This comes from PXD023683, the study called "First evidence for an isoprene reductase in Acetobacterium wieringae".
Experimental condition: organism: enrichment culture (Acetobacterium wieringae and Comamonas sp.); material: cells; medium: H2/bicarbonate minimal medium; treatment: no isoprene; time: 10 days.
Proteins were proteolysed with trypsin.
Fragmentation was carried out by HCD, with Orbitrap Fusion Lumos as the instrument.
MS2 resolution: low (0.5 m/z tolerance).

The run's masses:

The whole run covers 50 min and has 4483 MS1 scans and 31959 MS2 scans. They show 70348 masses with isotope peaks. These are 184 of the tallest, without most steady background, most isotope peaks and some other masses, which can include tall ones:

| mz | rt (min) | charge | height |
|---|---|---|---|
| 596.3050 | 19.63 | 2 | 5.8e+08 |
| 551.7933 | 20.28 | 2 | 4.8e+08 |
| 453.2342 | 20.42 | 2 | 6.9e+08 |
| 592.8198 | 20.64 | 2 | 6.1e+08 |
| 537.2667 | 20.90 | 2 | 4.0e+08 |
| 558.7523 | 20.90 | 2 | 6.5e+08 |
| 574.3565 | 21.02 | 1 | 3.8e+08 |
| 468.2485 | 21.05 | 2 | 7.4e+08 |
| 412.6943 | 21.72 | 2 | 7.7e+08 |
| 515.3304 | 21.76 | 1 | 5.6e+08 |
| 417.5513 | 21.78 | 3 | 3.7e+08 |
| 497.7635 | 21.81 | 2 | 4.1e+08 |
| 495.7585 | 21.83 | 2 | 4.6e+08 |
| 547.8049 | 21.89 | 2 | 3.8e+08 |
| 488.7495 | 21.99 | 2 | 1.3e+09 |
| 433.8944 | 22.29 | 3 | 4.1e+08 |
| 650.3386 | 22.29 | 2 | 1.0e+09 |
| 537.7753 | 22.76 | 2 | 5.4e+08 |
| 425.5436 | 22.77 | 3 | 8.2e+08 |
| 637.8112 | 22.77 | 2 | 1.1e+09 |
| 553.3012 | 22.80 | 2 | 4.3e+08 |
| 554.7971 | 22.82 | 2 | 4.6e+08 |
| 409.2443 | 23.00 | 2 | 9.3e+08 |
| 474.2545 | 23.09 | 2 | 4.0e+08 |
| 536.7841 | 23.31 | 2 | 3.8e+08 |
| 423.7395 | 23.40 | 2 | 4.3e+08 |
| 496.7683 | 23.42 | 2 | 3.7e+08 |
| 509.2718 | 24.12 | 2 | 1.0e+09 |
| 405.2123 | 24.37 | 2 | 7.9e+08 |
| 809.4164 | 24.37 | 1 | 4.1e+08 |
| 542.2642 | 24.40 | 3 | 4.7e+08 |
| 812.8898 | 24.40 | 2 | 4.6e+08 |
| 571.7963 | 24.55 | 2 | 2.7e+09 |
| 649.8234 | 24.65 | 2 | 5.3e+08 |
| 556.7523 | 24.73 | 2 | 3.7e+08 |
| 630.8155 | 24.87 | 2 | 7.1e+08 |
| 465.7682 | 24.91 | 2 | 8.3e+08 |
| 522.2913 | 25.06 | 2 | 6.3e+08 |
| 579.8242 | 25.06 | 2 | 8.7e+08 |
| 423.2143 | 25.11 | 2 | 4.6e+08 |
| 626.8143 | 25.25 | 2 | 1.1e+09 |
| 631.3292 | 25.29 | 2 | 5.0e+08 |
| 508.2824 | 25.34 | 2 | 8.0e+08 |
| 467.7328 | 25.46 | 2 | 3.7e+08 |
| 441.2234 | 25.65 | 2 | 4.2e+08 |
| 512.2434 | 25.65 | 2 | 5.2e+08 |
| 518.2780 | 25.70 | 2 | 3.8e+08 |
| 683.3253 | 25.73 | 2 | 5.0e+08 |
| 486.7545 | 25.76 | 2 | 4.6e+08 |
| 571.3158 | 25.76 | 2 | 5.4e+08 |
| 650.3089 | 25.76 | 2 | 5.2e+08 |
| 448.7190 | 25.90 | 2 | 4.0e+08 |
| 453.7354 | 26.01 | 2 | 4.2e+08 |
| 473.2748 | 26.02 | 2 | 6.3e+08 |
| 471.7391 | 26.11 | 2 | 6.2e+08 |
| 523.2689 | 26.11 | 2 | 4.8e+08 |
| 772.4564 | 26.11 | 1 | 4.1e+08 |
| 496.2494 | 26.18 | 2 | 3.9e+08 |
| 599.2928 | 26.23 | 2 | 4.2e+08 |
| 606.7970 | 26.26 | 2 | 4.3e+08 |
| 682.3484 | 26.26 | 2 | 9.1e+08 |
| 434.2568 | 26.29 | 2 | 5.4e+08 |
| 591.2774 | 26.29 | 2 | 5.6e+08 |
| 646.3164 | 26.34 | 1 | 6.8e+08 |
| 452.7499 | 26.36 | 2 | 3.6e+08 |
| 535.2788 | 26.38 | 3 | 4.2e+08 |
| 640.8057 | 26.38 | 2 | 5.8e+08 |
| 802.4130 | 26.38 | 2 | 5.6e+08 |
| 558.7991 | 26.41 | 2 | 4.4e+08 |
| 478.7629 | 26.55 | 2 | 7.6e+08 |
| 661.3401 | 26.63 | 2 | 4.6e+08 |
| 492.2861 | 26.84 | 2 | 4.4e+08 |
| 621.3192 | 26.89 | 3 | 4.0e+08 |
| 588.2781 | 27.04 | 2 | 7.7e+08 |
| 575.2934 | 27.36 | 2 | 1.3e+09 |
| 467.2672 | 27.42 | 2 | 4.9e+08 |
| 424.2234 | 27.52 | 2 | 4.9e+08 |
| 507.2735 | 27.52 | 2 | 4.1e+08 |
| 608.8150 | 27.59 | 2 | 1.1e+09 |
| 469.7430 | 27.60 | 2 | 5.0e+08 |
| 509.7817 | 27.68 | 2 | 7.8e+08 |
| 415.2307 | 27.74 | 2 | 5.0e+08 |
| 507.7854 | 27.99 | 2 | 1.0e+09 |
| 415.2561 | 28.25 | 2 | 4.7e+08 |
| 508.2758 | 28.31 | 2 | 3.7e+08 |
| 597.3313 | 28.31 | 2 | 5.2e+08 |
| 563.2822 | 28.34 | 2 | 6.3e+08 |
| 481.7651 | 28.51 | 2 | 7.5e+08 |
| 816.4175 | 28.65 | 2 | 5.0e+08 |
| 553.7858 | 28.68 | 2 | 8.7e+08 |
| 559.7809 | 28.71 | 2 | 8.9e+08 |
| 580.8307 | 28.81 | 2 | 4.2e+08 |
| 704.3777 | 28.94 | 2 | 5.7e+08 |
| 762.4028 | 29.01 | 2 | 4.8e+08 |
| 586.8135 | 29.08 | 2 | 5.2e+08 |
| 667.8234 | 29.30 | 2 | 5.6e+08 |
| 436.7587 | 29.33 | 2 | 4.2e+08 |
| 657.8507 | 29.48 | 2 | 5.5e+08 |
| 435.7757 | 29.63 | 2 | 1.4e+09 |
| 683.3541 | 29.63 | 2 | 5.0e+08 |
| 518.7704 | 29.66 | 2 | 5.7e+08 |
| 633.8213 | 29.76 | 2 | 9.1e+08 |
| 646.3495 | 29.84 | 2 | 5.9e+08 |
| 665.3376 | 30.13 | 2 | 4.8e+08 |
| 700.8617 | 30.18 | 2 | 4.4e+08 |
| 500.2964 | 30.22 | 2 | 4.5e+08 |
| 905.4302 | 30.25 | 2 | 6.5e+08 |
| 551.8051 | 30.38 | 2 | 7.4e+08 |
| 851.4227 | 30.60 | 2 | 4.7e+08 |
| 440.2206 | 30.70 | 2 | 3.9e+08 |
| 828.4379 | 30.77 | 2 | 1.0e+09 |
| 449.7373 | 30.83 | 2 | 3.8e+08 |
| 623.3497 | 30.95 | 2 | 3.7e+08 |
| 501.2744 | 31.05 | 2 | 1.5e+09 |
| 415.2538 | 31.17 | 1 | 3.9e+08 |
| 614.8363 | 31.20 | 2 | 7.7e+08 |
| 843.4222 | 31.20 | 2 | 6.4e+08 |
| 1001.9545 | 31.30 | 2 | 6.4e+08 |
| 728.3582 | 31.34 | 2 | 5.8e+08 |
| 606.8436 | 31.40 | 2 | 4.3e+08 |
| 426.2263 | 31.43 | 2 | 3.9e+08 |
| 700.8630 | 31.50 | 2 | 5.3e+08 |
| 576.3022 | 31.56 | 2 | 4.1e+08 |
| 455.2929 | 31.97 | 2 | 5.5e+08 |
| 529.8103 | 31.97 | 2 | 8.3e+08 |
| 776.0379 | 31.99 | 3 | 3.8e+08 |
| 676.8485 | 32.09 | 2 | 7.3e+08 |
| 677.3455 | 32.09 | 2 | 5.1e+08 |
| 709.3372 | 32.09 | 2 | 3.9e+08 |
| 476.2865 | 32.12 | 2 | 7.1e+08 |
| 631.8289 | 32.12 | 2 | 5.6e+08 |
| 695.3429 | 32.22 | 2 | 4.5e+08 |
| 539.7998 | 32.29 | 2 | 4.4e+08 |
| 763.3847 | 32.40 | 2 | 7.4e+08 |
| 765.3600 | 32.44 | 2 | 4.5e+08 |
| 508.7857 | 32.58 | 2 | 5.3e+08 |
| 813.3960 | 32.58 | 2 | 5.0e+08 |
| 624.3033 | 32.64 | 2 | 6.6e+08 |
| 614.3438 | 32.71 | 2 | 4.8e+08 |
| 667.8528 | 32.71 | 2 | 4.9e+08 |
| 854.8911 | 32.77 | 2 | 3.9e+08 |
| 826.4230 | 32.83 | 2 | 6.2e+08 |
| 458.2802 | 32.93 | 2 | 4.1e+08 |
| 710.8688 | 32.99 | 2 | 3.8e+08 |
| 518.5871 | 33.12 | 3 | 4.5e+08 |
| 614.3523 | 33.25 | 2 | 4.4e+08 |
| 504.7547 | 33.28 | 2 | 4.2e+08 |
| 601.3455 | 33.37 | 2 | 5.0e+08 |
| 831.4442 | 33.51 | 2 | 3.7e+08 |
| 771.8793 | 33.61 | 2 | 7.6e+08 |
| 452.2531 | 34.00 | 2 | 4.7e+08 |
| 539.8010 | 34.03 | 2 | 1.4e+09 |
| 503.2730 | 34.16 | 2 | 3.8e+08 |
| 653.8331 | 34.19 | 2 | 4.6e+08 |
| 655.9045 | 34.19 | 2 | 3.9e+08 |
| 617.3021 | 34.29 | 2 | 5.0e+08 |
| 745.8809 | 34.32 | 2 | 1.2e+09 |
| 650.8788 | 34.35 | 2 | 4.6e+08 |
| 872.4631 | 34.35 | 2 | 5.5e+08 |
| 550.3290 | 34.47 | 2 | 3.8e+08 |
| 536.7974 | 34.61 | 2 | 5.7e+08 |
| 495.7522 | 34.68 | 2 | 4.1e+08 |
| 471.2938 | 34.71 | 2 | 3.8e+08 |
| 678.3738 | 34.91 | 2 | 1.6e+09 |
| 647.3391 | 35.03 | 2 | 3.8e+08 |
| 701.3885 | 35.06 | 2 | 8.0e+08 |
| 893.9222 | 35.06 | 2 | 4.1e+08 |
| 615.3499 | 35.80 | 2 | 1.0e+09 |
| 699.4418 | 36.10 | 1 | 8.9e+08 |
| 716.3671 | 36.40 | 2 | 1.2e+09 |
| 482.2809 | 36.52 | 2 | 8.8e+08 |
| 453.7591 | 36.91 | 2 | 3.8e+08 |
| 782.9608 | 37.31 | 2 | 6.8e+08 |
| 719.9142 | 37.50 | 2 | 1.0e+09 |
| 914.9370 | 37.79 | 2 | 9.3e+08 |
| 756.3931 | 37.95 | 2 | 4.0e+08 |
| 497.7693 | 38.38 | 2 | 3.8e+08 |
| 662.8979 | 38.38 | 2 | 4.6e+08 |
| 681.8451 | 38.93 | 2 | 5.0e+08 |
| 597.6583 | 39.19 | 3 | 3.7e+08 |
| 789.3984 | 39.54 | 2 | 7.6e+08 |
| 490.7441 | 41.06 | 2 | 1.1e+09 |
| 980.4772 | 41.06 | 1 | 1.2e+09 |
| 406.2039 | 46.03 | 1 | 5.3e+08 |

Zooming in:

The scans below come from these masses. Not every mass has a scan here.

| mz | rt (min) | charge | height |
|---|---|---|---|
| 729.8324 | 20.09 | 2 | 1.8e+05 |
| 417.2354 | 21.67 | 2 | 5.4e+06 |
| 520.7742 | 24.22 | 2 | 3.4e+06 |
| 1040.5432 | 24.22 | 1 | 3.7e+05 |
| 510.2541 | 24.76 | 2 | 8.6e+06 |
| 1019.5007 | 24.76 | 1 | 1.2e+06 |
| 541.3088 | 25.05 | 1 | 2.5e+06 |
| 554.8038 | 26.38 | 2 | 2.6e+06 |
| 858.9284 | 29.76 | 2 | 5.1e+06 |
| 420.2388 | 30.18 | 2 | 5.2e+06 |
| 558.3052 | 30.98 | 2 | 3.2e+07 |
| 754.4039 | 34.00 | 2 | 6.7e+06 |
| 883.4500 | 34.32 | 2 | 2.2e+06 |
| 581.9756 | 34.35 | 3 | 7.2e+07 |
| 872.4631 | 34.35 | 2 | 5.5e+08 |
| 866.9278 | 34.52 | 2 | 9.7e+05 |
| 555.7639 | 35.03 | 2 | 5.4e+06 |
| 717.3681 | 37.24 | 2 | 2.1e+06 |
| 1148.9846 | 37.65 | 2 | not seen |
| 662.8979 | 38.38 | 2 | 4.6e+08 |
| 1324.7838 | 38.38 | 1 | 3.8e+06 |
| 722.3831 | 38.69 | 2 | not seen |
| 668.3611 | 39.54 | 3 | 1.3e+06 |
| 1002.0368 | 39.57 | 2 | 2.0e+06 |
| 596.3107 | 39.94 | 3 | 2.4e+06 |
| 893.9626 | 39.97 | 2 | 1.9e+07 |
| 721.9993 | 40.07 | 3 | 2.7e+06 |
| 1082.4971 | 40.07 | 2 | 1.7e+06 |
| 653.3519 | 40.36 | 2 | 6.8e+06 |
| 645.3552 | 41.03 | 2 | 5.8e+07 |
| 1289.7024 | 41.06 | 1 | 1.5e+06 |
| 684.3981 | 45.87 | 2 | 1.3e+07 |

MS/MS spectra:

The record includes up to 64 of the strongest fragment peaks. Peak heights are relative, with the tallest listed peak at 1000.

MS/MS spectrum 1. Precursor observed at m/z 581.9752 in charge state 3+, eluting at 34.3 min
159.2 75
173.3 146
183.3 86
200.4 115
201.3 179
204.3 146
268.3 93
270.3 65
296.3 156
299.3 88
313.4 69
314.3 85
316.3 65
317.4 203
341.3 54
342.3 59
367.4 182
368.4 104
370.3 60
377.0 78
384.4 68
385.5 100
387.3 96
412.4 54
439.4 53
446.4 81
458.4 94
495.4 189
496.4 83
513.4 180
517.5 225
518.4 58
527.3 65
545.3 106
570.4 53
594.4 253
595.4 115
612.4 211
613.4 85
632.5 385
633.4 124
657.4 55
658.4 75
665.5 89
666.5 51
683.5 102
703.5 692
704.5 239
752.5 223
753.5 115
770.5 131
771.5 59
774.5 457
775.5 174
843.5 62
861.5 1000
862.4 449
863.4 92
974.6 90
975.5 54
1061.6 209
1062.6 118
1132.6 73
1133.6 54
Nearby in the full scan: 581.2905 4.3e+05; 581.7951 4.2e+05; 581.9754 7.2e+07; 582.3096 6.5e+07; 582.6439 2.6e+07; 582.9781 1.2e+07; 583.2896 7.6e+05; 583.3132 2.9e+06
Assignments: 204.3 is y2 +GK, 317.4 is y3 +I, 159.2 is y3 2+, 446.4 is y4 +E, 517.5 is y5 +A, 632.5 is y6 +D, 703.5 is y7 +A, 774.5 is y8 +A, 861.5 is y9 +S, 974.6 is y10 +I, 1061.6 is y11 +S, 1132.6 is y12 +A, 201.3 is b2 +EA, 314.3 is b3 +I, 513.4 is b5 +AQ, 612.4 is b6 +V, 683.5 is b7 +A, 342.3 is b7 2+, 770.5 is b8 +S, 299.3 is y3-H2O, 843.5 is y9-H2O, 296.3 is b3-H2O, 367.4 is b4-H2O, 495.4 is b5-H2O, 594.4 is b6-H2O, 665.5 is b7-H2O, 752.5 is b8-H2O, 173.3 is a2, 518.4 is y5 isotope, 613.4 is b6 isotope, 633.4 is y6 isotope, 704.5 is y7 isotope, 771.5 is b8 isotope, 775.5 is y8 isotope, 862.4 is y9 isotope, 975.5 is y10 isotope, 1062.6 is y11 isotope, 1133.6 is y12 isotope
Suggested sequence: EAIAQVASISAADAEIGK, firm

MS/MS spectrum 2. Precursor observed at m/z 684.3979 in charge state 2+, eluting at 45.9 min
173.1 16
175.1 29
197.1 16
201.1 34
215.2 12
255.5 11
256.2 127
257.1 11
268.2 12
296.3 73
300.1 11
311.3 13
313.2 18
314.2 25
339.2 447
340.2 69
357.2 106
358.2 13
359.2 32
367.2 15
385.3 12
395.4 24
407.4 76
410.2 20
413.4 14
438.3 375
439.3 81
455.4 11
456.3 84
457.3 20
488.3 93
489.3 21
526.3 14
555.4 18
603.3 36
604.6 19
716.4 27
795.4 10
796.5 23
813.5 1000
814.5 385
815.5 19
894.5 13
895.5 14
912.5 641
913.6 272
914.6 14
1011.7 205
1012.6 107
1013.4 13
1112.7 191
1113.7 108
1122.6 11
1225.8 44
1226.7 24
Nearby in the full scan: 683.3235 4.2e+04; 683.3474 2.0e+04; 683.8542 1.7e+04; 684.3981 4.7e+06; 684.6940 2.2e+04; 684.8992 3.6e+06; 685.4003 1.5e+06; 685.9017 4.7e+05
Assignments: 175.1 is y1 +R, 359.2 is y3 +AL, 488.3 is y4 +E, 603.3 is y5 +D, 716.4 is y6 +L, 813.5 is y7 +P, 407.4 is y7 2+, 912.5 is y8 +V, 1011.7 is y9 +V, 1112.7 is y10 +T, 1225.8 is y11 +L, 256.2 is b2 +(carb)-VL, 357.2 is b3 +T, 456.3 is b4 +V, 796.5 is y7-NH3, 339.2 is b3-H2O, 438.3 is b4-H2O, 358.2 is b3 isotope, 439.3 is b4-H2O isotope, 457.3 is b4 isotope, 489.3 is y4 isotope, 814.5 is y7 isotope, 913.6 is y8 isotope, 1012.6 is y9 isotope, 1113.7 is y10 isotope, 1226.7 is y11 isotope
Suggested sequence: (carb)-VLTVVPLDEALR, fair

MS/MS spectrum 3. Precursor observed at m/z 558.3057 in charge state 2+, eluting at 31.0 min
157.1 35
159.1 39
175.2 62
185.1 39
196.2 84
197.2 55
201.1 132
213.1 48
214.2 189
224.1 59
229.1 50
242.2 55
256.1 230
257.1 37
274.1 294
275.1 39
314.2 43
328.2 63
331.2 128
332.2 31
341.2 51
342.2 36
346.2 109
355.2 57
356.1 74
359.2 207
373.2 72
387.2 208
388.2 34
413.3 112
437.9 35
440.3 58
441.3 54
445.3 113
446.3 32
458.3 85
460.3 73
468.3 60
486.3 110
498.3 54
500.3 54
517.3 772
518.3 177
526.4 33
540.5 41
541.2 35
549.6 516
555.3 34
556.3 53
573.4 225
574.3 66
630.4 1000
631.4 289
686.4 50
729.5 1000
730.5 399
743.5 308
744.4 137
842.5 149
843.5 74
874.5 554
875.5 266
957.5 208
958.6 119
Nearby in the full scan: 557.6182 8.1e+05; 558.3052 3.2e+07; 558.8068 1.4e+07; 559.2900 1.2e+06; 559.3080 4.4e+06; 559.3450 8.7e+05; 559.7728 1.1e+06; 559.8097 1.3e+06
Assignments: 175.2 is y1 +R, 331.2 is y3 +GV, 460.3 is y4 +E, 517.3 is y5 +G, 630.4 is y6 +L, 729.5 is y7 +V, 842.5 is y8 +I, 957.5 is y9 +D, 159.1 is b2 +GT, 387.2 is b4 +DI, 486.3 is b5 +V, 157.1 is y1-H2O, 314.2 is y3-NH3, 500.3 is y5-NH3, 256.1 is b3-H2O, 468.3 is b5-H2O, 359.2 is a4, 458.3 is a5, 274.1 is b3 or y2, 549.6 is parent-H2O 2+, 388.2 is b4 isotope, 518.3 is y5 isotope, 631.4 is y6 isotope, 730.5 is y7 isotope, 843.5 is y8 isotope, 958.6 is y9 isotope
Suggested sequence: GTDIVLGEGVR, firm

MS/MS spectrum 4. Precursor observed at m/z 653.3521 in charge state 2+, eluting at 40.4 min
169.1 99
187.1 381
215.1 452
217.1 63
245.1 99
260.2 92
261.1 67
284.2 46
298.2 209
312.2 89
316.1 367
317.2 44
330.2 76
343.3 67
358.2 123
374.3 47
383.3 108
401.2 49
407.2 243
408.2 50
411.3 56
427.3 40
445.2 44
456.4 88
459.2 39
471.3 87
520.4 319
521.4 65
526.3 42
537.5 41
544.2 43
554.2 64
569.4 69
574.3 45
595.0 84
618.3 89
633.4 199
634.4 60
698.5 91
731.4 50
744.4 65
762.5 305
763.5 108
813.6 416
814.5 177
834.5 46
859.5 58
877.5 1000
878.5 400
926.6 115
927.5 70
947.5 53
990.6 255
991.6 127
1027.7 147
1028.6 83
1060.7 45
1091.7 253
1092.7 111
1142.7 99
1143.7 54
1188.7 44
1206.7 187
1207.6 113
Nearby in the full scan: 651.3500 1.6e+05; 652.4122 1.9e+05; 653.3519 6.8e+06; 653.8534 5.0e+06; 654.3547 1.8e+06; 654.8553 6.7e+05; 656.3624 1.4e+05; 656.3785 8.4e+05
Assignments: 260.2 is y2 +IK, 407.2 is y3 +M(ox), 520.4 is y4 +L, 633.4 is y5 +I, 762.5 is y6 +E, 877.5 is y7 +D, 990.6 is y8 +L, 1091.7 is y9 +T, 1206.7 is y10 +D, 215.1 is b2 +VD, 316.1 is b3 +T, 544.2 is b5 +LD, 744.4 is y6-H2O, 859.5 is y7-H2O, 1188.7 is y10-H2O, 595.0 is y10-H2O 2+, 298.2 is b3-H2O, 411.3 is b4-H2O, 526.3 is b5-H2O, 187.1 is a2, 401.2 is a4, 408.2 is y3 isotope, 521.4 is y4 isotope, 634.4 is y5 isotope, 763.5 is y6 isotope, 878.5 is y7 isotope, 991.6 is y8 isotope, 1092.7 is y9 isotope, 1207.6 is y10 isotope
Suggested sequence: VDTLDEILM(ox)IK, firm

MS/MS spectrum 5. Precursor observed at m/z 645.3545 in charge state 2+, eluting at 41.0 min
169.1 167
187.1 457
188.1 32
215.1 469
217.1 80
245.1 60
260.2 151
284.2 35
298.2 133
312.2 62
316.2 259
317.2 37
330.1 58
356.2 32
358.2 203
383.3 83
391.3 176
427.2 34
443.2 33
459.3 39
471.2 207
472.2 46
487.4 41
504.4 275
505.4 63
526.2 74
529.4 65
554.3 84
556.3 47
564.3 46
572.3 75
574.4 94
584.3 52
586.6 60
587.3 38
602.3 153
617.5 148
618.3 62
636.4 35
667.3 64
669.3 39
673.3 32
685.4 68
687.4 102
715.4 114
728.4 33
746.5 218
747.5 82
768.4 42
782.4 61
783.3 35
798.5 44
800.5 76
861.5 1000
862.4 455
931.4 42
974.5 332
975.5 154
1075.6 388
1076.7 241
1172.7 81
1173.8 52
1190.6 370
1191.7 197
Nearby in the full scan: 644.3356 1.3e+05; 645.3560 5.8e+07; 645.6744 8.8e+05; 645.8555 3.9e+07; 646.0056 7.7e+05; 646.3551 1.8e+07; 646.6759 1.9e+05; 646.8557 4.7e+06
Against scan 4, the neutral mass is about 16.00 Da lighter. Recurring here: that scan's b2, b3 and y2. Moved by the same mass: scan 4's y3 to 391.3, y4 to 504.4, y5 to 617.5, y6 to 746.5, y7 to 861.5.
Assignments: 260.2 is y2 +IK, 391.3 is y3 +M, 504.4 is y4 +L, 617.5 is y5 +I, 746.5 is y6 +E, 861.5 is y7 +D, 974.5 is y8 +L, 1075.6 is y9 +T, 1190.6 is y10 +D, 215.1 is b2 +VD, 316.2 is b3 +T, 673.3 is b6 +LDE, 487.4 is y4-NH3, 728.4 is y6-H2O, 1172.7 is y10-H2O, 298.2 is b3-H2O, 768.4 is b7-H2O, 187.1 is a2, 636.4 is parent-H2O 2+, 505.4 is y4 isotope, 618.3 is y5 isotope, 747.5 is y6 isotope, 862.4 is y7 isotope, 975.5 is y8 isotope, 1076.7 is y9 isotope, 1173.8 is y10-H2O isotope, 1191.7 is y10 isotope
Suggested sequence: VDTLDEILMIK, firm

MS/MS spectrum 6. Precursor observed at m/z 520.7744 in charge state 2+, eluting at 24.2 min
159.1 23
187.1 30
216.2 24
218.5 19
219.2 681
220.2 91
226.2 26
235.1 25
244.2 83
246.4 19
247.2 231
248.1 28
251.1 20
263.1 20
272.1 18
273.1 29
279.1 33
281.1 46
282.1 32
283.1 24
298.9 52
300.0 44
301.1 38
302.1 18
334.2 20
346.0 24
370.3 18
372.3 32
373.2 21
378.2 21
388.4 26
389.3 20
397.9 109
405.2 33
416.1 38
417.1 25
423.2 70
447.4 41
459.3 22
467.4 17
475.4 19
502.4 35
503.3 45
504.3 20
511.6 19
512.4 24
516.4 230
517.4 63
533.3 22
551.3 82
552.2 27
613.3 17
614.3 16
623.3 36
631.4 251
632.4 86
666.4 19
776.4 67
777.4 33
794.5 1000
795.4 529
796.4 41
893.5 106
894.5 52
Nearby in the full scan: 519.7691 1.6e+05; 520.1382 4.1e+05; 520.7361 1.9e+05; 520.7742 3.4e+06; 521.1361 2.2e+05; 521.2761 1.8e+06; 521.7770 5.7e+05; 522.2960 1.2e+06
Assignments: 244.2 is y2 +PK, 372.3 is y3 +K, 459.3 is y4 +S, 516.4 is y5 +G, 631.4 is y6 +D, 794.5 is y7 +Y, 397.9 is y7 2+, 893.5 is y8 +V, 247.2 is b2 +FV, 894.5 is b8, 226.2 is y2-H2O, 776.4 is y7-H2O, 219.2 is a2, 517.4 is y5 isotope, 632.4 is y6 isotope, 795.4 is y7 isotope
Suggested sequence: FVYDGSKPK, firm

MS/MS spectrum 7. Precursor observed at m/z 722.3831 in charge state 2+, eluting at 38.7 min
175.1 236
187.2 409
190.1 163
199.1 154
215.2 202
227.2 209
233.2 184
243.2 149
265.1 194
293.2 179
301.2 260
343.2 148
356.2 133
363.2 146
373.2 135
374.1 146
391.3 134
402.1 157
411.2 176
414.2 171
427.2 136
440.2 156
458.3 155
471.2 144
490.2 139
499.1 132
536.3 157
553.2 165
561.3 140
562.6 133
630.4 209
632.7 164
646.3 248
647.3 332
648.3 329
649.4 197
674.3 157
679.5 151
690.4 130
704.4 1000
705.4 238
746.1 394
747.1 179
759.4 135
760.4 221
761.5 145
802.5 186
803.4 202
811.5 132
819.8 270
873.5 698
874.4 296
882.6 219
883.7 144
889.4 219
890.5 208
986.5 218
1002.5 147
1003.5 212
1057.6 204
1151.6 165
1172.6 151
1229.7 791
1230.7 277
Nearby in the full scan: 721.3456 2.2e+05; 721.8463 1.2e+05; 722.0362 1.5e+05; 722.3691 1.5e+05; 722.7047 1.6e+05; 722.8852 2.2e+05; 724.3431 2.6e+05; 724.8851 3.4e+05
Assignments: 175.1 is y1 +R, 373.2 is y3 +VV, 674.3 is y5 +WD, 802.5 is y6 +Q, 873.5 is y7 +A, 986.5 is y8 +L, 1057.6 is y9 +A, 1172.6 is y10 +D, 1229.7 is y11 +G, 215.2 is b2 +TL, 458.3 is b5 +GDA, 471.2 is y4-NH3, 440.2 is b5-H2O, 553.2 is b6-H2O, 187.2 is a2, 874.4 is y7 isotope, 1230.7 is y11 isotope
Suggested sequence: TLGDALAQWDVVR, firm

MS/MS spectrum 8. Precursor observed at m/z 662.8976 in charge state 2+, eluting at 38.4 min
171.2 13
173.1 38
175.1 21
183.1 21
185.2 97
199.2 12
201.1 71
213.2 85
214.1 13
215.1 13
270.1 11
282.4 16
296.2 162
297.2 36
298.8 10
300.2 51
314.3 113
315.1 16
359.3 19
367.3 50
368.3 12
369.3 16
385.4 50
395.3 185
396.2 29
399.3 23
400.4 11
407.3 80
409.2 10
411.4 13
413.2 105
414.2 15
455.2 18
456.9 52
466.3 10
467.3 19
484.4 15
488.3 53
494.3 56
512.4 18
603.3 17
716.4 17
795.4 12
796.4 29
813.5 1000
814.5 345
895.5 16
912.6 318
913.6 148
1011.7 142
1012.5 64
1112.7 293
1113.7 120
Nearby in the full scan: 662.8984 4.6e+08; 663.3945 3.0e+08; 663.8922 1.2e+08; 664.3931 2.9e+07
Assignments: 175.1 is y1 +R, 359.3 is y3 +AL, 488.3 is y4 +E, 603.3 is y5 +D, 813.5 is y7 +PL, 407.3 is y7 2+, 912.6 is y8 +V, 456.9 is y8 2+, 1011.7 is y9 +V, 1112.7 is y10 +T, 213.2 is b2 +VL, 314.3 is b3 +T, 413.2 is b4 +V, 796.4 is y7-NH3, 296.2 is b3-H2O, 395.3 is b4-H2O, 494.3 is b5-H2O, 185.2 is a2, 385.4 is a4, 396.2 is b4-H2O isotope, 414.2 is b4 isotope, 814.5 is y7 isotope, 913.6 is y8 isotope, 1012.5 is y9 isotope, 1113.7 is y10 isotope
Suggested sequence: VLTVVPLDEALR, firm

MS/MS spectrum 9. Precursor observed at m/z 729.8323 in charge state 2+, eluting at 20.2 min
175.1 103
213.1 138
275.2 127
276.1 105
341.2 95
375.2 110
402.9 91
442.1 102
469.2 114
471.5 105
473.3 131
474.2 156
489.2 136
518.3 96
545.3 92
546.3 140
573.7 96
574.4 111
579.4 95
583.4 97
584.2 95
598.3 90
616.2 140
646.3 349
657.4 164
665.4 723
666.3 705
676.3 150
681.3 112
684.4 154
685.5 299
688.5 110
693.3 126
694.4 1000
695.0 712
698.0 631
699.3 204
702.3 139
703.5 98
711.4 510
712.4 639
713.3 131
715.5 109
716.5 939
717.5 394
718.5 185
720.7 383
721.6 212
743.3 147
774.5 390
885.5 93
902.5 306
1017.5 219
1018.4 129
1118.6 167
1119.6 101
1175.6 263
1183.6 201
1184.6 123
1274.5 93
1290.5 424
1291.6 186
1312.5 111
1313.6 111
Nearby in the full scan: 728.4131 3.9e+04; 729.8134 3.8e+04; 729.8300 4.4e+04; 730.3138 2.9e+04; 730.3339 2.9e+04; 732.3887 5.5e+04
Assignments: none made
Suggested sequence: no reliable match

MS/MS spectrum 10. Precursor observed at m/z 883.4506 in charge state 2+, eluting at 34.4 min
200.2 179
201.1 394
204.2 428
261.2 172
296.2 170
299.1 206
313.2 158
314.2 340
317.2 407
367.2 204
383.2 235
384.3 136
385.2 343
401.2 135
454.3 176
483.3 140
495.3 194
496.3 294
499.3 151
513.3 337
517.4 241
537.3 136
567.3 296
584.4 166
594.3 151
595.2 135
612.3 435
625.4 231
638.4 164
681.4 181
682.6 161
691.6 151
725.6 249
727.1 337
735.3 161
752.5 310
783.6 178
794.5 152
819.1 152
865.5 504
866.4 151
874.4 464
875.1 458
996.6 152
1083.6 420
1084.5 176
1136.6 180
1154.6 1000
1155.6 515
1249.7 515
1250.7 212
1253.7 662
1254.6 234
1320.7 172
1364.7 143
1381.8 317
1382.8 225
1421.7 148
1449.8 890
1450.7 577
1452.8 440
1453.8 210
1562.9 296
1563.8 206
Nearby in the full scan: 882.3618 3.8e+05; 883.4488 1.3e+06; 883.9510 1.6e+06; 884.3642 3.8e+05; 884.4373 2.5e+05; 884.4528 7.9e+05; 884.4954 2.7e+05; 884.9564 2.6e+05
Compared with scan 1, the neutral mass is about 21.98 Da heavier. The peaks in common include that scan's b2, b3, b5, b6, y2, y3 and y5. Moved by the same mass: that scan's y10 to 996.6, y11 to 1083.6, y12 to 1154.6.
Assignments: 204.2 is y2 +GK, 317.2 is y3 +I, 517.4 is y5 +AE, 996.6 is y10, 1083.6 is y11 +S, 1154.6 is y12 +A, 1253.7 is y13 +V, 1381.8 is y14 +Q, 691.6 is y14 2+, 1452.8 is y15 +A, 727.1 is y15 2+, 783.6 is y16 2+ +I, 819.1 is y17 2+ +A, 201.1 is b2 +EA, 314.2 is b3 +I, 385.2 is b4 +A, 513.3 is b5 +Q, 612.3 is b6 +V, 1249.7 is b13, 1320.7 is b14 +A, 1449.8 is b15 +E, 1562.9 is b16 +I, 1136.6 is y12-H2O, 1364.7 is y14-NH3, 296.2 is b3-H2O, 367.2 is b4-H2O, 495.3 is b5-H2O, 496.3 is b5-NH3, 594.3 is b6-H2O, 752.5 is b8-H2O, 865.5 is b9-H2O, 584.4 is a6, 1421.7 is a15, 874.4 is parent-H2O 2+, 1084.5 is y11 isotope, 1155.6 is y12 isotope, 1250.7 is b13 isotope, 1254.6 is y13 isotope, 1382.8 is y14 isotope, 1450.7 is b15 isotope, 1453.8 is y15 isotope, 1563.8 is b16 isotope
Suggested sequence: EAIAQVASISAADAEIGK plus a sodium ion in place of a proton (+21.982 Da), site not determined, good

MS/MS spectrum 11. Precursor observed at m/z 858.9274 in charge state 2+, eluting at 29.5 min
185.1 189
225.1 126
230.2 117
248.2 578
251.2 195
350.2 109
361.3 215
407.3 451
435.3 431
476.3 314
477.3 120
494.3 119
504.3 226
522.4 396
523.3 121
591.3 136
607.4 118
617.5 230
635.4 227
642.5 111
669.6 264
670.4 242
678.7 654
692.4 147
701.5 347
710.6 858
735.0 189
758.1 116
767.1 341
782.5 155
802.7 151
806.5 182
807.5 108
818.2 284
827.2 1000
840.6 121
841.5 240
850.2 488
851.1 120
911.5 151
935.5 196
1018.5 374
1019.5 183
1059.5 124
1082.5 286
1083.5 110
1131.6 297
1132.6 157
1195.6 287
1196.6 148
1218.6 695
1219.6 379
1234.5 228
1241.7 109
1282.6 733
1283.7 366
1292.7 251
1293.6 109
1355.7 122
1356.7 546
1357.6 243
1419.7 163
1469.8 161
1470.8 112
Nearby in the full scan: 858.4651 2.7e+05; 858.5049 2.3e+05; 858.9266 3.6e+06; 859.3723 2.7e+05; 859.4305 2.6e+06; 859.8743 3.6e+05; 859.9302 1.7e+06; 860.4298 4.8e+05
Assignments: 248.2 is y2 +TK, 361.3 is y3 +I, 476.3 is y4 +D, 591.3 is y5 +D, 692.4 is y6 +T, 806.5 is y7 +N, 935.5 is y8 +E, 1082.5 is y9 +M(ox), 1195.6 is y10 +I, 1282.6 is y11 +S, 1419.7 is y12 +H, 710.6 is y12 2+, 767.1 is y13 2+ +L, 802.7 is y14 2+ +A, 185.1 is b2 +LA, 435.3 is b4 +LH, 522.4 is b5 +S, 635.4 is b6 +I, 782.5 is b7 +M(ox), 911.5 is b8 +E, 1241.7 is b11 +NTD, 1356.7 is b12 +D, 1469.8 is b13 +I, 230.2 is y2-H2O, 504.3 is b5-H2O, 617.5 is b6-H2O, 407.3 is a4, 494.3 is a5, 607.4 is a6, 850.2 is parent-H2O 2+, 477.3 is y4 isotope, 523.3 is b5 isotope, 807.5 is y7 isotope, 1083.5 is y9 isotope, 1196.6 is y10 isotope, 1283.7 is y11 isotope, 1357.6 is b12 isotope, 1470.8 is b13 isotope
Suggested sequence: LALHSIM(ox)ENTDDITK, firm

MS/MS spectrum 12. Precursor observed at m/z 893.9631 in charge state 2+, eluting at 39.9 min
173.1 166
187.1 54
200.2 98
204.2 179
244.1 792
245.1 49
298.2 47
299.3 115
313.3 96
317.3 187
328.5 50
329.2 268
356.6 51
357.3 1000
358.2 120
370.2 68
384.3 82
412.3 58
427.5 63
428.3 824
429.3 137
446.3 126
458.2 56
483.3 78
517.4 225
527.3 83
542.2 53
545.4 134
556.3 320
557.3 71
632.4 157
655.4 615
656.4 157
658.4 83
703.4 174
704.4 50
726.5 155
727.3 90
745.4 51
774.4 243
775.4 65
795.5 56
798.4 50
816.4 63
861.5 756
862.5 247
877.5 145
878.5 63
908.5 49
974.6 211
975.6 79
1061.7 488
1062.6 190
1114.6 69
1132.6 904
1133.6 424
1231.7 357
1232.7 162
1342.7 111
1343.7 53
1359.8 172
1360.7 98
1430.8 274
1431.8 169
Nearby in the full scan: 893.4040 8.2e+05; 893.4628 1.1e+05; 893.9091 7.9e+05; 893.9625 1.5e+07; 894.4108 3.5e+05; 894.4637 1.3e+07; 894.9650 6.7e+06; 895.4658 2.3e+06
Compared with scan 1, the neutral mass is about 43.01 Da heavier. Shared peaks include that scan's y5, y6, y7, y8, y9, y10, y11 and y12. Moved by the same mass: that scan's b2 to 244.1, b3 to 357.3, b5 to 556.3, b6 to 655.4, b7 to 726.5.
Assignments: 204.2 is y2 +GK, 317.3 is y3 +I, 446.3 is y4 +E, 517.4 is y5 +A, 632.4 is y6 +D, 703.4 is y7 +A, 774.4 is y8 +A, 861.5 is y9 +S, 974.6 is y10 +I, 1061.7 is y11 +S, 1132.6 is y12 +A, 1231.7 is y13 +V, 1359.8 is y14 +Q, 1430.8 is y15 +A, 173.1 is b1 +(carb)-E, 244.1 is b2 +A, 357.3 is b3 +I, 428.3 is b4 +A, 556.3 is b5 +Q, 655.4 is b6 +V, 726.5 is b7 +A, 187.1 is y2-NH3, 299.3 is y3-H2O, 1114.6 is y12-H2O, 1342.7 is y14-NH3, 795.5 is b8-H2O, 908.5 is b9-H2O, 329.2 is a3, 358.2 is b3 isotope, 557.3 is b5 isotope, 656.4 is b6 isotope, 704.4 is y7 isotope, 727.3 is b7 isotope, 775.4 is y8 isotope, 862.5 is y9 isotope, 975.6 is y10 isotope, 1062.6 is y11 isotope, 1133.6 is y12 isotope, 1232.7 is y13 isotope, 1343.7 is y14-NH3 isotope, 1360.7 is y14 isotope, 1431.8 is y15 isotope
Suggested sequence: (carb)-EAIAQVASISAADAEIGK, good

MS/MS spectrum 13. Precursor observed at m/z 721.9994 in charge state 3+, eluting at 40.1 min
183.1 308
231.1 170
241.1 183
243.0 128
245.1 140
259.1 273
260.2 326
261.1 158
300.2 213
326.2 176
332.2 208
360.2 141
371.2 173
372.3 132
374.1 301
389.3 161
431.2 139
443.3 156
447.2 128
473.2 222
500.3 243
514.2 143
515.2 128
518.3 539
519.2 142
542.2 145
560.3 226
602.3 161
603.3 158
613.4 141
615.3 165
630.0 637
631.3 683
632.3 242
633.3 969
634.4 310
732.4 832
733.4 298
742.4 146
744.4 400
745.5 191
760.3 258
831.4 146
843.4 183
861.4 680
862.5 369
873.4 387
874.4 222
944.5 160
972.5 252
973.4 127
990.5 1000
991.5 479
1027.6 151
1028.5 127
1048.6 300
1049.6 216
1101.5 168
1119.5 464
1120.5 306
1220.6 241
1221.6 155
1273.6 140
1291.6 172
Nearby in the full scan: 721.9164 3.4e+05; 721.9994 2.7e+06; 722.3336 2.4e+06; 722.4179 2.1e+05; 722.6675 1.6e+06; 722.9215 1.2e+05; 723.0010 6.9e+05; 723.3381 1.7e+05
Assignments: 260.2 is y2 +IK, 389.3 is y3 +E, 518.3 is y4 +E, 633.3 is y5 +D, 732.4 is y6 +V, 861.4 is y7 +E, 990.5 is y8 +E, 1119.5 is y9 +E, 1220.6 is y10 +T, 1291.6 is y11 +A, 300.2 is b3 +IGE, 431.2 is b4 +M, 631.3 is b6 +EA, 744.4 is b7 +L, 873.4 is b8 +E, 944.5 is b9 +A, 473.2 is b9 2+, 371.2 is y3-H2O, 500.3 is y4-H2O, 615.3 is y5-H2O, 843.4 is y7-H2O, 972.5 is y8-H2O, 1101.5 is y9-H2O, 1273.6 is y11-H2O, 542.2 is b5-H2O, 613.4 is b6-H2O, 514.2 is b10-H2O 2+, 560.3 is b5 or y9 2+, 519.2 is y4 isotope, 632.3 is b6 isotope, 634.4 is y5 isotope, 733.4 is y6 isotope, 745.5 is b7 isotope, 862.5 is y7 isotope, 874.4 is b8 isotope, 991.5 is y8 isotope, 1120.5 is y9 isotope, 1221.6 is y10 isotope
Suggested sequence: IGEMEALEATEEEVDEEIK, firm

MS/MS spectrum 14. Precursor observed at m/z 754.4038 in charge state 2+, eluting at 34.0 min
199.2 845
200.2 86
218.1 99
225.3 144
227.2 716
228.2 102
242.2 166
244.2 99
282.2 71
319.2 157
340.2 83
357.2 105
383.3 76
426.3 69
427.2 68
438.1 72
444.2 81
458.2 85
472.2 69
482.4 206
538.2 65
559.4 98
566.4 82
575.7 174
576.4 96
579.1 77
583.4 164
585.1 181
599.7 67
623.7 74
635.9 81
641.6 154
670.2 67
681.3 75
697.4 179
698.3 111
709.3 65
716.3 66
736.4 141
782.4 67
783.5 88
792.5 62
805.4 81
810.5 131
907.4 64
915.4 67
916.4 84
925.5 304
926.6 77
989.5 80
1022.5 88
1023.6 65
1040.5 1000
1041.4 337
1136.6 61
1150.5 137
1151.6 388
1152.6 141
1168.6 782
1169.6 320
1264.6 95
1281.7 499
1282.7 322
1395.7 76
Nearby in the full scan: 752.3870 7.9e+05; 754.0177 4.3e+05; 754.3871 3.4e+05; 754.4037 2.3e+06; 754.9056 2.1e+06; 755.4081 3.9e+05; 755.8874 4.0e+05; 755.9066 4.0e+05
Assignments: 218.1 is y2 +AK, 319.2 is y3 +T, 482.4 is y4 +Y, 697.4 is y6 +NT, 810.5 is y7 +L, 925.5 is y8 +D, 1040.5 is y9 +D, 1168.6 is y10 +Q, 585.1 is y10 2+, 1281.7 is y11 +L, 641.6 is y11 2+, 227.2 is b2 +IL, 340.2 is b3 +L, 792.5 is y7-H2O, 1022.5 is y9-H2O, 1150.5 is y10-H2O, 1151.6 is y10-NH3, 1264.6 is y11-NH3, 681.3 is b6-NH3, 199.2 is a2, 783.5 is a7, 566.4 is b5-NH3 or y5-NH3, 583.4 is y5 or b5, 926.6 is y8 isotope, 1023.6 is y9-H2O isotope, 1041.4 is y9 isotope, 1152.6 is y10-NH3 isotope, 1169.6 is y10 isotope, 1282.7 is y11 isotope
Suggested sequence: ILLQDDLNTYTAK, firm

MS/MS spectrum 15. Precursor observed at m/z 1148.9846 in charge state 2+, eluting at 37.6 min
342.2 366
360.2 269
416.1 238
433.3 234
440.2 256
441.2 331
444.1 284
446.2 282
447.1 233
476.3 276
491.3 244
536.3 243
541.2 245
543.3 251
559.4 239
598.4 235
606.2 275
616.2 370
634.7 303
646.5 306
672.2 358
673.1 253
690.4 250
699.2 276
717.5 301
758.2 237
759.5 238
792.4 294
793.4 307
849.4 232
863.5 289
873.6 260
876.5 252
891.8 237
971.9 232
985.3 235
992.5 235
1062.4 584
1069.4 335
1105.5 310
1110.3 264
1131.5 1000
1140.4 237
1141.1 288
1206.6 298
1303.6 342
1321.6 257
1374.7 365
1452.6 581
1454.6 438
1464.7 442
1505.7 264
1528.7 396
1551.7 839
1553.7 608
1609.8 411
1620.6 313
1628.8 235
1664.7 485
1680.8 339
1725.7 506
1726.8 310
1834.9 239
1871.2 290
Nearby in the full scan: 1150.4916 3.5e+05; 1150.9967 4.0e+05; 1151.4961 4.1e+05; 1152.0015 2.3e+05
Assignments: 646.5 is y5, 876.5 is y7 +DD, 1062.4 is y8 +W, 1303.6 is y10 +QL, 1374.7 is y11 +A, 1505.7 is y12 +M, 1620.6 is y13 +D, 792.4 is b7
Suggested sequence: PTAEDYDMAQLWDDNEDIR, good

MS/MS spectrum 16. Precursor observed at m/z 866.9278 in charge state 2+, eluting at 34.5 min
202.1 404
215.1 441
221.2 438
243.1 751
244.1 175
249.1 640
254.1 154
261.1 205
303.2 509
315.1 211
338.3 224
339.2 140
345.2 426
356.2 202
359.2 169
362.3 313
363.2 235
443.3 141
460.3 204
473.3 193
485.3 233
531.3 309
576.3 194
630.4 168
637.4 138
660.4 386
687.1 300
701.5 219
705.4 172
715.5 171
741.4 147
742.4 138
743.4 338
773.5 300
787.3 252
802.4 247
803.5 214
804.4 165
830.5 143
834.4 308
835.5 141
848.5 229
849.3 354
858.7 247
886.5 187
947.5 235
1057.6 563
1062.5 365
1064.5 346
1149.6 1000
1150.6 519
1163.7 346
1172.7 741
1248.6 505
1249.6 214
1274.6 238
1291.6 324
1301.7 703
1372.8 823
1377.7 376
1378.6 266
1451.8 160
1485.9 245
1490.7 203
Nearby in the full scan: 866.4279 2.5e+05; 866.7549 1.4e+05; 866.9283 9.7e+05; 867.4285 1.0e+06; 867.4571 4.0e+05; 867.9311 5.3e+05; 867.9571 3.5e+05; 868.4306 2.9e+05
Assignments: 363.2 is y3 +SEK, 576.3 is y5 +NV, 705.4 is y6 +E, 834.4 is y7 +E, 947.5 is y8 +L, 1062.5 is y9 +D, 1149.6 is y10 +S, 1248.6 is y11 +V, 1377.7 is y12 +E, 1490.7 is y13 +I, 802.4 is y14 2+ +I, 243.1 is b2 +EI, 356.2 is b3 +I, 485.3 is b4 +E, 345.2 is y3-H2O, 338.3 is b3-H2O, 215.1 is a2, 835.5 is y7 isotope, 1150.6 is y10 isotope, 1249.6 is y11 isotope, 1378.6 is y12 isotope
Suggested sequence: EIIEVSDLEENVSEK, firm

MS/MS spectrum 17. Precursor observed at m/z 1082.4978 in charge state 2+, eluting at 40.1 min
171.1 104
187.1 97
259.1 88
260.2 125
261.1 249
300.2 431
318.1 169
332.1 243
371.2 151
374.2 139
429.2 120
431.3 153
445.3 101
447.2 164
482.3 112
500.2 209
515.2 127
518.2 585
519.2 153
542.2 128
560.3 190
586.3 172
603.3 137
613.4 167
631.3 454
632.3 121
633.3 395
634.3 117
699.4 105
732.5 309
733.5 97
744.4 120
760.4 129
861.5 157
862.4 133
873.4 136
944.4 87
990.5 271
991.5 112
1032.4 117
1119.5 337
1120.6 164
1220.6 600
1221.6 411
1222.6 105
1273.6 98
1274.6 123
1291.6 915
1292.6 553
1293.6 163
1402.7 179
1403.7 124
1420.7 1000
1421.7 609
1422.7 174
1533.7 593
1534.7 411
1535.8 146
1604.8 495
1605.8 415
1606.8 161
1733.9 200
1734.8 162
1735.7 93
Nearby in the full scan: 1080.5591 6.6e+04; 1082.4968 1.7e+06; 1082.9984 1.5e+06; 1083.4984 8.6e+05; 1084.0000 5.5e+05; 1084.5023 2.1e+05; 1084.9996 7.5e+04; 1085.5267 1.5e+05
The same neutral mass as scan 13, in a different charge state and at about the same time. The peaks in common include that scan's y4, y5, y6, y7, y8, y9, y10 and y11.
Assignments: 260.2 is y2 +IK, 518.2 is y4 +EE, 633.3 is y5 +D, 732.5 is y6 +V, 861.5 is y7 +E, 990.5 is y8 +E, 1119.5 is y9 +E, 1220.6 is y10 +T, 1291.6 is y11 +A, 1420.7 is y12 +E, 1533.7 is y13 +L, 1604.8 is y14 +A, 1733.9 is y15 +E, 171.1 is b2 +IG, 300.2 is b3 +E, 431.3 is b4 +M, 560.3 is b5 +E, 631.3 is b6 +A, 744.4 is b7 +L, 873.4 is b8 +E, 944.4 is b9 +A, 371.2 is y3-H2O, 500.2 is y4-H2O, 1273.6 is y11-H2O, 1274.6 is y11-NH3, 1402.7 is y12-H2O, 542.2 is b5-H2O, 613.4 is b6-H2O, 603.3 is a6, 519.2 is y4 isotope, 632.3 is b6 isotope, 634.3 is y5 isotope, 733.5 is y6 isotope, 991.5 is y8 isotope, 1120.6 is y9 isotope, 1221.6 is y10 isotope, 1292.6 is y11 isotope, 1403.7 is y12-H2O isotope, 1421.7 is y12 isotope, 1534.7 is y13 isotope, 1605.8 is y14 isotope, 1734.8 is y15 isotope
Suggested sequence: IGEMEALEATEEEVDEEIK, firm

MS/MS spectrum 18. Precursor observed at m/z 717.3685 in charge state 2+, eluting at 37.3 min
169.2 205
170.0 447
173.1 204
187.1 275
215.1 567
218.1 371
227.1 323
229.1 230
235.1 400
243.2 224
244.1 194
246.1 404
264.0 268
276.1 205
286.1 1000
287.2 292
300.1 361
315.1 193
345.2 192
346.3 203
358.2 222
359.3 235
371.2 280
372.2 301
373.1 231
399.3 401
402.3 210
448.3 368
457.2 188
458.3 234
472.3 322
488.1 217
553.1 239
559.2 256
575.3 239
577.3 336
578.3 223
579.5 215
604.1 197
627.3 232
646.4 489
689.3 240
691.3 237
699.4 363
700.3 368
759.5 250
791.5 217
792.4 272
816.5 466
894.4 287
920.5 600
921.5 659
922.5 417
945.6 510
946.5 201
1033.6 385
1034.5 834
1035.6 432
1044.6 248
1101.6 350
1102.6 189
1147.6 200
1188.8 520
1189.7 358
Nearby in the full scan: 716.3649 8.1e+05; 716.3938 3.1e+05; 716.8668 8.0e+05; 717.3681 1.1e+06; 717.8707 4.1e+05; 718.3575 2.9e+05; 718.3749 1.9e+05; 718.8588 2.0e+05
Assignments: 359.3 is y3 +LVK, 488.1 is y4 +E, 575.3 is y5 +S, 646.4 is y6 +A, 759.5 is y7 +I, 816.5 is y8 +G, 945.6 is y9 +E, 1044.6 is y10 +V, 1101.6 is y11 +G, 1188.8 is y12 +S, 229.1 is b2-NH3, 315.1 is b3-H2O, 372.2 is b4-H2O, 218.1 is a2, 246.1 is b2 or y2, 1102.6 is y11 isotope, 1189.7 is y12 isotope
Suggested sequence: NMSGVEGIASELVK, firm

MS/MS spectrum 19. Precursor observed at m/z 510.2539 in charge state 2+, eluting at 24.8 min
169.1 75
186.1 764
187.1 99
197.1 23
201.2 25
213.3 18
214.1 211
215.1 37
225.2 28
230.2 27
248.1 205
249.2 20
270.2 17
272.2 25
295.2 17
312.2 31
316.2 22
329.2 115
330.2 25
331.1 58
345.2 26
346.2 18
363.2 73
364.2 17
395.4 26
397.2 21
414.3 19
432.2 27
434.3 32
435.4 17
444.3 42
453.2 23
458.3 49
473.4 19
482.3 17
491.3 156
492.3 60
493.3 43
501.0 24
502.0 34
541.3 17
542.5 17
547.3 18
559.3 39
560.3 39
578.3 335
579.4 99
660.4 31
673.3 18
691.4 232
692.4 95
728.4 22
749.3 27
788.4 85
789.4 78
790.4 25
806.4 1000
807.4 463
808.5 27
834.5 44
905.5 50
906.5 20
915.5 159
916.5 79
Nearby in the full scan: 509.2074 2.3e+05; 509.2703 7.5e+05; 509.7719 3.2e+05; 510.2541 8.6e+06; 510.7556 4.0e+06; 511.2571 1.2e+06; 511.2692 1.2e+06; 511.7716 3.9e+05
Assignments: 248.1 is y2 +TK, 363.2 is y3 +D, 434.3 is y4 +A, 491.3 is y5 +G, 578.3 is y6 +S, 691.4 is y7 +L, 806.4 is y8 +D, 905.5 is y9 +V, 453.2 is y9 2+, 214.1 is b2 +NV, 329.2 is b3 +D, 230.2 is y2-H2O, 345.2 is y3-H2O, 788.4 is y8-H2O, 197.1 is b2-NH3, 312.2 is b3-NH3, 186.1 is a2, 364.2 is y3 isotope, 492.3 is y5 isotope, 579.4 is y6 isotope, 692.4 is y7 isotope, 807.4 is y8 isotope, 906.5 is y9 isotope
Suggested sequence: NVDLSGADTK, firm

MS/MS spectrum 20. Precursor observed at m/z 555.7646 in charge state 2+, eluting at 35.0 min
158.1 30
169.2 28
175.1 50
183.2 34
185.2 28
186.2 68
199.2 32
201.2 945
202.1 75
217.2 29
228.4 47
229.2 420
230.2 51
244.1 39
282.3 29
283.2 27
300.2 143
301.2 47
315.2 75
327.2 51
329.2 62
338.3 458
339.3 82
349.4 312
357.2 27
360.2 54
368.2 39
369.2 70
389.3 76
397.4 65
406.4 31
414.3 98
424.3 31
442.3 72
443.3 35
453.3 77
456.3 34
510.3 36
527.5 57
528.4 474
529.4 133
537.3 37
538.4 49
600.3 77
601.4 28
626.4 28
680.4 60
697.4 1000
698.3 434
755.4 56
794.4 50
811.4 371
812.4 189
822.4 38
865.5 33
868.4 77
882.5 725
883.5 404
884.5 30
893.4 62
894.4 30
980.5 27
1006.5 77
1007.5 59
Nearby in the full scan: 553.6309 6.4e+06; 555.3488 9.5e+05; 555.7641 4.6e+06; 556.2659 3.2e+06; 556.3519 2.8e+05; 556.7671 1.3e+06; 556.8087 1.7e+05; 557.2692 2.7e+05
Assignments: 175.1 is y1 +R, 338.3 is y2 +Y, 453.3 is y3 +D, 600.3 is y4 +F, 697.4 is y5 +P, 349.4 is y5 2+, 811.4 is y6 +N, 882.5 is y7 +A, 229.2 is b2 +DI, 300.2 is b3 +A, 414.3 is b4 +N, 158.1 is y1-NH3, 680.4 is y5-NH3, 794.4 is y6-NH3, 865.5 is y7-NH3, 282.3 is b3-H2O, 755.4 is b7-H2O, 201.2 is a2, 601.4 is y4 isotope, 698.3 is y5 isotope, 812.4 is y6 isotope, 883.5 is y7 isotope
Suggested sequence: DIANPFDYR, firm

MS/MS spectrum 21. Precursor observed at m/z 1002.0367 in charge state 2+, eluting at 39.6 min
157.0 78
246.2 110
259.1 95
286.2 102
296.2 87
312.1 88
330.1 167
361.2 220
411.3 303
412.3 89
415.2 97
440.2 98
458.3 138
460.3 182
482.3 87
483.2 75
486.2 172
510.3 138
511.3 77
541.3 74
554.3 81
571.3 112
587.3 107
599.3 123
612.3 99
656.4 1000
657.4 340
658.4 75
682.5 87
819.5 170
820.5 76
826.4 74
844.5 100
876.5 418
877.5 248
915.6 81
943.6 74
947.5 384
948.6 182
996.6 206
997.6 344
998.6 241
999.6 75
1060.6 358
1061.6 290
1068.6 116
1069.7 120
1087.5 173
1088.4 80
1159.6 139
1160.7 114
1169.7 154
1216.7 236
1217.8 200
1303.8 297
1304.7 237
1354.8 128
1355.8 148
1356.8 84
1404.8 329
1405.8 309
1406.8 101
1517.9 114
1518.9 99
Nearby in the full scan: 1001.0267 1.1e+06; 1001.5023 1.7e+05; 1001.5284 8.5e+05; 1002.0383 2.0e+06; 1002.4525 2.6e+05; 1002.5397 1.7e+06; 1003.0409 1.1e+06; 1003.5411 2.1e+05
Assignments: 246.2 is y2 +VK, 361.2 is y3 +D, 460.3 is y4 +V, 656.4 is y6 +PV, 819.5 is y7 +Y, 876.5 is y8 +G, 947.5 is y9 +A, 1060.6 is y10 +L, 1159.6 is y11 +V, 1216.7 is y12 +G, 1303.8 is y13 +S, 1404.8 is y14 +T, 1517.9 is y15 +L, 157.0 is b2 +GV, 286.2 is b3 +E, 415.2 is b4 +E, 486.2 is b5 +A, 599.3 is b6 +L, 844.5 is b9 +TSG, 943.6 is b10 +V, 541.3 is y5-H2O, 682.5 is b7-H2O, 826.4 is b9-H2O, 458.3 is a5, 571.3 is a6, 657.4 is y6 isotope, 820.5 is y7 isotope, 877.5 is y8 isotope, 948.6 is y9 isotope, 1061.6 is y10 isotope, 1160.7 is y11 isotope, 1217.8 is y12 isotope, 1304.7 is y13 isotope, 1405.8 is y14 isotope, 1518.9 is y15 isotope
Suggested sequence: GVEEALTSGVLAGYPVVDVK, firm

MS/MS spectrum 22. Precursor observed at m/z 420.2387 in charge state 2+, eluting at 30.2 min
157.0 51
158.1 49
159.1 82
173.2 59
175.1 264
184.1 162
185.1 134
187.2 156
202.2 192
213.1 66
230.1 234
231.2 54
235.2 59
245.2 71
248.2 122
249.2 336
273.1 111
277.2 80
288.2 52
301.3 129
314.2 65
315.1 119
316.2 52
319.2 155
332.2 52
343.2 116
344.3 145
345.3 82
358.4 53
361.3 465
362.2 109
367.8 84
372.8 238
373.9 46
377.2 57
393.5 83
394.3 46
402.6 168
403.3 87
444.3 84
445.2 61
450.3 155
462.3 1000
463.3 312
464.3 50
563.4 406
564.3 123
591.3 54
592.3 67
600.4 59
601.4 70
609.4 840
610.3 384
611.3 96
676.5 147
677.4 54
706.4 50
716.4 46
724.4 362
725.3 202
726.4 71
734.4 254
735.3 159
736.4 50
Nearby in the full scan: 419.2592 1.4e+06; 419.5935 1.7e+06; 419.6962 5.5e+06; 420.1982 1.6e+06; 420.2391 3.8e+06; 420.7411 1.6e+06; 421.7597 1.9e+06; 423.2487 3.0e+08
Assignments: 248.2 is y2 +TK, 319.2 is y3 +A, 450.3 is y4 +M, 563.4 is y5 +I, 676.5 is y6 +L, 277.2 is b2 +YL, 592.3 is b5 +IMA, 230.1 is y2-H2O, 301.3 is y3-H2O, 249.2 is a2, 564.3 is y5 isotope, 677.4 is y6 isotope
Suggested sequence: YLIMATK, good

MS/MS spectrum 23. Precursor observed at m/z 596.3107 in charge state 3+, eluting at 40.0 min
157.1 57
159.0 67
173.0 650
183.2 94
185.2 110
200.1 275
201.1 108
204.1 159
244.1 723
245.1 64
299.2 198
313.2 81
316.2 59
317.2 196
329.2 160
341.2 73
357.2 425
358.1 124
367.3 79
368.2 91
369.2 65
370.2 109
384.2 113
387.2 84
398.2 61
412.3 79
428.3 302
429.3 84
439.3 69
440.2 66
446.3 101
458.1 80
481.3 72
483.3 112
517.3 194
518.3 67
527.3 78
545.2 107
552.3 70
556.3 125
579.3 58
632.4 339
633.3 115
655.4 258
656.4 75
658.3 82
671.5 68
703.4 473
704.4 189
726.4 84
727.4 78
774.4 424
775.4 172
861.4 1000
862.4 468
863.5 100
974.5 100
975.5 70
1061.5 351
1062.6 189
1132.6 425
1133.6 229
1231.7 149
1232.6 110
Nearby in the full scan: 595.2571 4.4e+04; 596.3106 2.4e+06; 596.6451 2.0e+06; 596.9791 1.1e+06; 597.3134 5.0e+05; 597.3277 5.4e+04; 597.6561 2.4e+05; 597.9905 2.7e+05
The same neutral mass as scan 12, in a different charge state and at about the same time. The peaks in common include that scan's y6, y7, y8, y9, y10, y11, y12 and y13.
Assignments: 204.1 is y2 +GK, 317.2 is y3 +I, 446.3 is y4 +E, 517.3 is y5 +A, 632.4 is y6 +D, 703.4 is y7 +A, 774.4 is y8 +A, 861.4 is y9 +S, 974.5 is y10 +I, 1061.5 is y11 +S, 1132.6 is y12 +A, 1231.7 is y13 +V, 173.0 is b1 +(carb)-E, 244.1 is b2 +A, 357.2 is b3 +I, 428.3 is b4 +A, 556.3 is b5 +Q, 655.4 is b6 +V, 726.4 is b7 +A, 299.2 is y3-H2O, 329.2 is a3, 358.1 is b3 isotope, 518.3 is y5 isotope, 633.3 is y6 isotope, 656.4 is b6 isotope, 704.4 is y7 isotope, 775.4 is y8 isotope, 862.4 is y9 isotope, 975.5 is y10 isotope, 1062.6 is y11 isotope, 1133.6 is y12 isotope, 1232.6 is y13 isotope
Suggested sequence: (carb)-EAIAQVASISAADAEIGK, good

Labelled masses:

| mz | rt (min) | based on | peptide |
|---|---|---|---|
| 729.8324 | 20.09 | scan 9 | unknown |
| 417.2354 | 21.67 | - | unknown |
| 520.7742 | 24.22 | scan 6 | FVYDGSKPK |
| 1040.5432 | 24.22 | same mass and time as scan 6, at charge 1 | FVYDGSKPK |
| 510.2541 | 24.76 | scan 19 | NVDLSGADTK |
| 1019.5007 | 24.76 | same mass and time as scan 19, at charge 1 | NVDLSGADTK |
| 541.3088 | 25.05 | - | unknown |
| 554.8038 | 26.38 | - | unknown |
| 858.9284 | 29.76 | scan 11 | LALHSIM(ox)ENTDDITK |
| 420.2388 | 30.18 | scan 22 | YLIMATK |
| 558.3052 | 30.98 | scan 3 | GTDIVLGEGVR |
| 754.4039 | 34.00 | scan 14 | ILLQDDLNTYTAK |
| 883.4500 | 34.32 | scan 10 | EAIAQVASISAADAEIGK + a sodium ion in place of a proton (+21.982 Da) (site open) |
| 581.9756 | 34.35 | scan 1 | EAIAQVASISAADAEIGK |
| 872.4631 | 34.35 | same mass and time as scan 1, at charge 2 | EAIAQVASISAADAEIGK |
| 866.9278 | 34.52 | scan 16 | EIIEVSDLEENVSEK |
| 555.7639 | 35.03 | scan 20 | DIANPFDYR |
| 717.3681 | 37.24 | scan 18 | NMSGVEGIASELVK |
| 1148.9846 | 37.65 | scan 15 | PTAEDYDMAQLWDDNEDIR |
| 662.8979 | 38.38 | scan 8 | VLTVVPLDEALR |
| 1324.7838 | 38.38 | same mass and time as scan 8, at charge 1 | VLTVVPLDEALR |
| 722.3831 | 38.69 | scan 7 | TLGDALAQWDVVR |
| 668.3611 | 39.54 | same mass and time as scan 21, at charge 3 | GVEEALTSGVLAGYPVVDVK |
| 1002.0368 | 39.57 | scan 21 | GVEEALTSGVLAGYPVVDVK |
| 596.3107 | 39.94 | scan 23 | (carb)-EAIAQVASISAADAEIGK |
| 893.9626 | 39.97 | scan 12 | (carb)-EAIAQVASISAADAEIGK |
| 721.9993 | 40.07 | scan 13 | IGEMEALEATEEEVDEEIK |
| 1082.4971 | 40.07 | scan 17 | IGEMEALEATEEEVDEEIK |
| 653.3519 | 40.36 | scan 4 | VDTLDEILM(ox)IK |
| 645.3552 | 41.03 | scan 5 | VDTLDEILMIK |
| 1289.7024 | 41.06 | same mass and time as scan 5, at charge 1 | VDTLDEILMIK |
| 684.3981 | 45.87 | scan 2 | (carb)-VLTVVPLDEALR (uncertain) |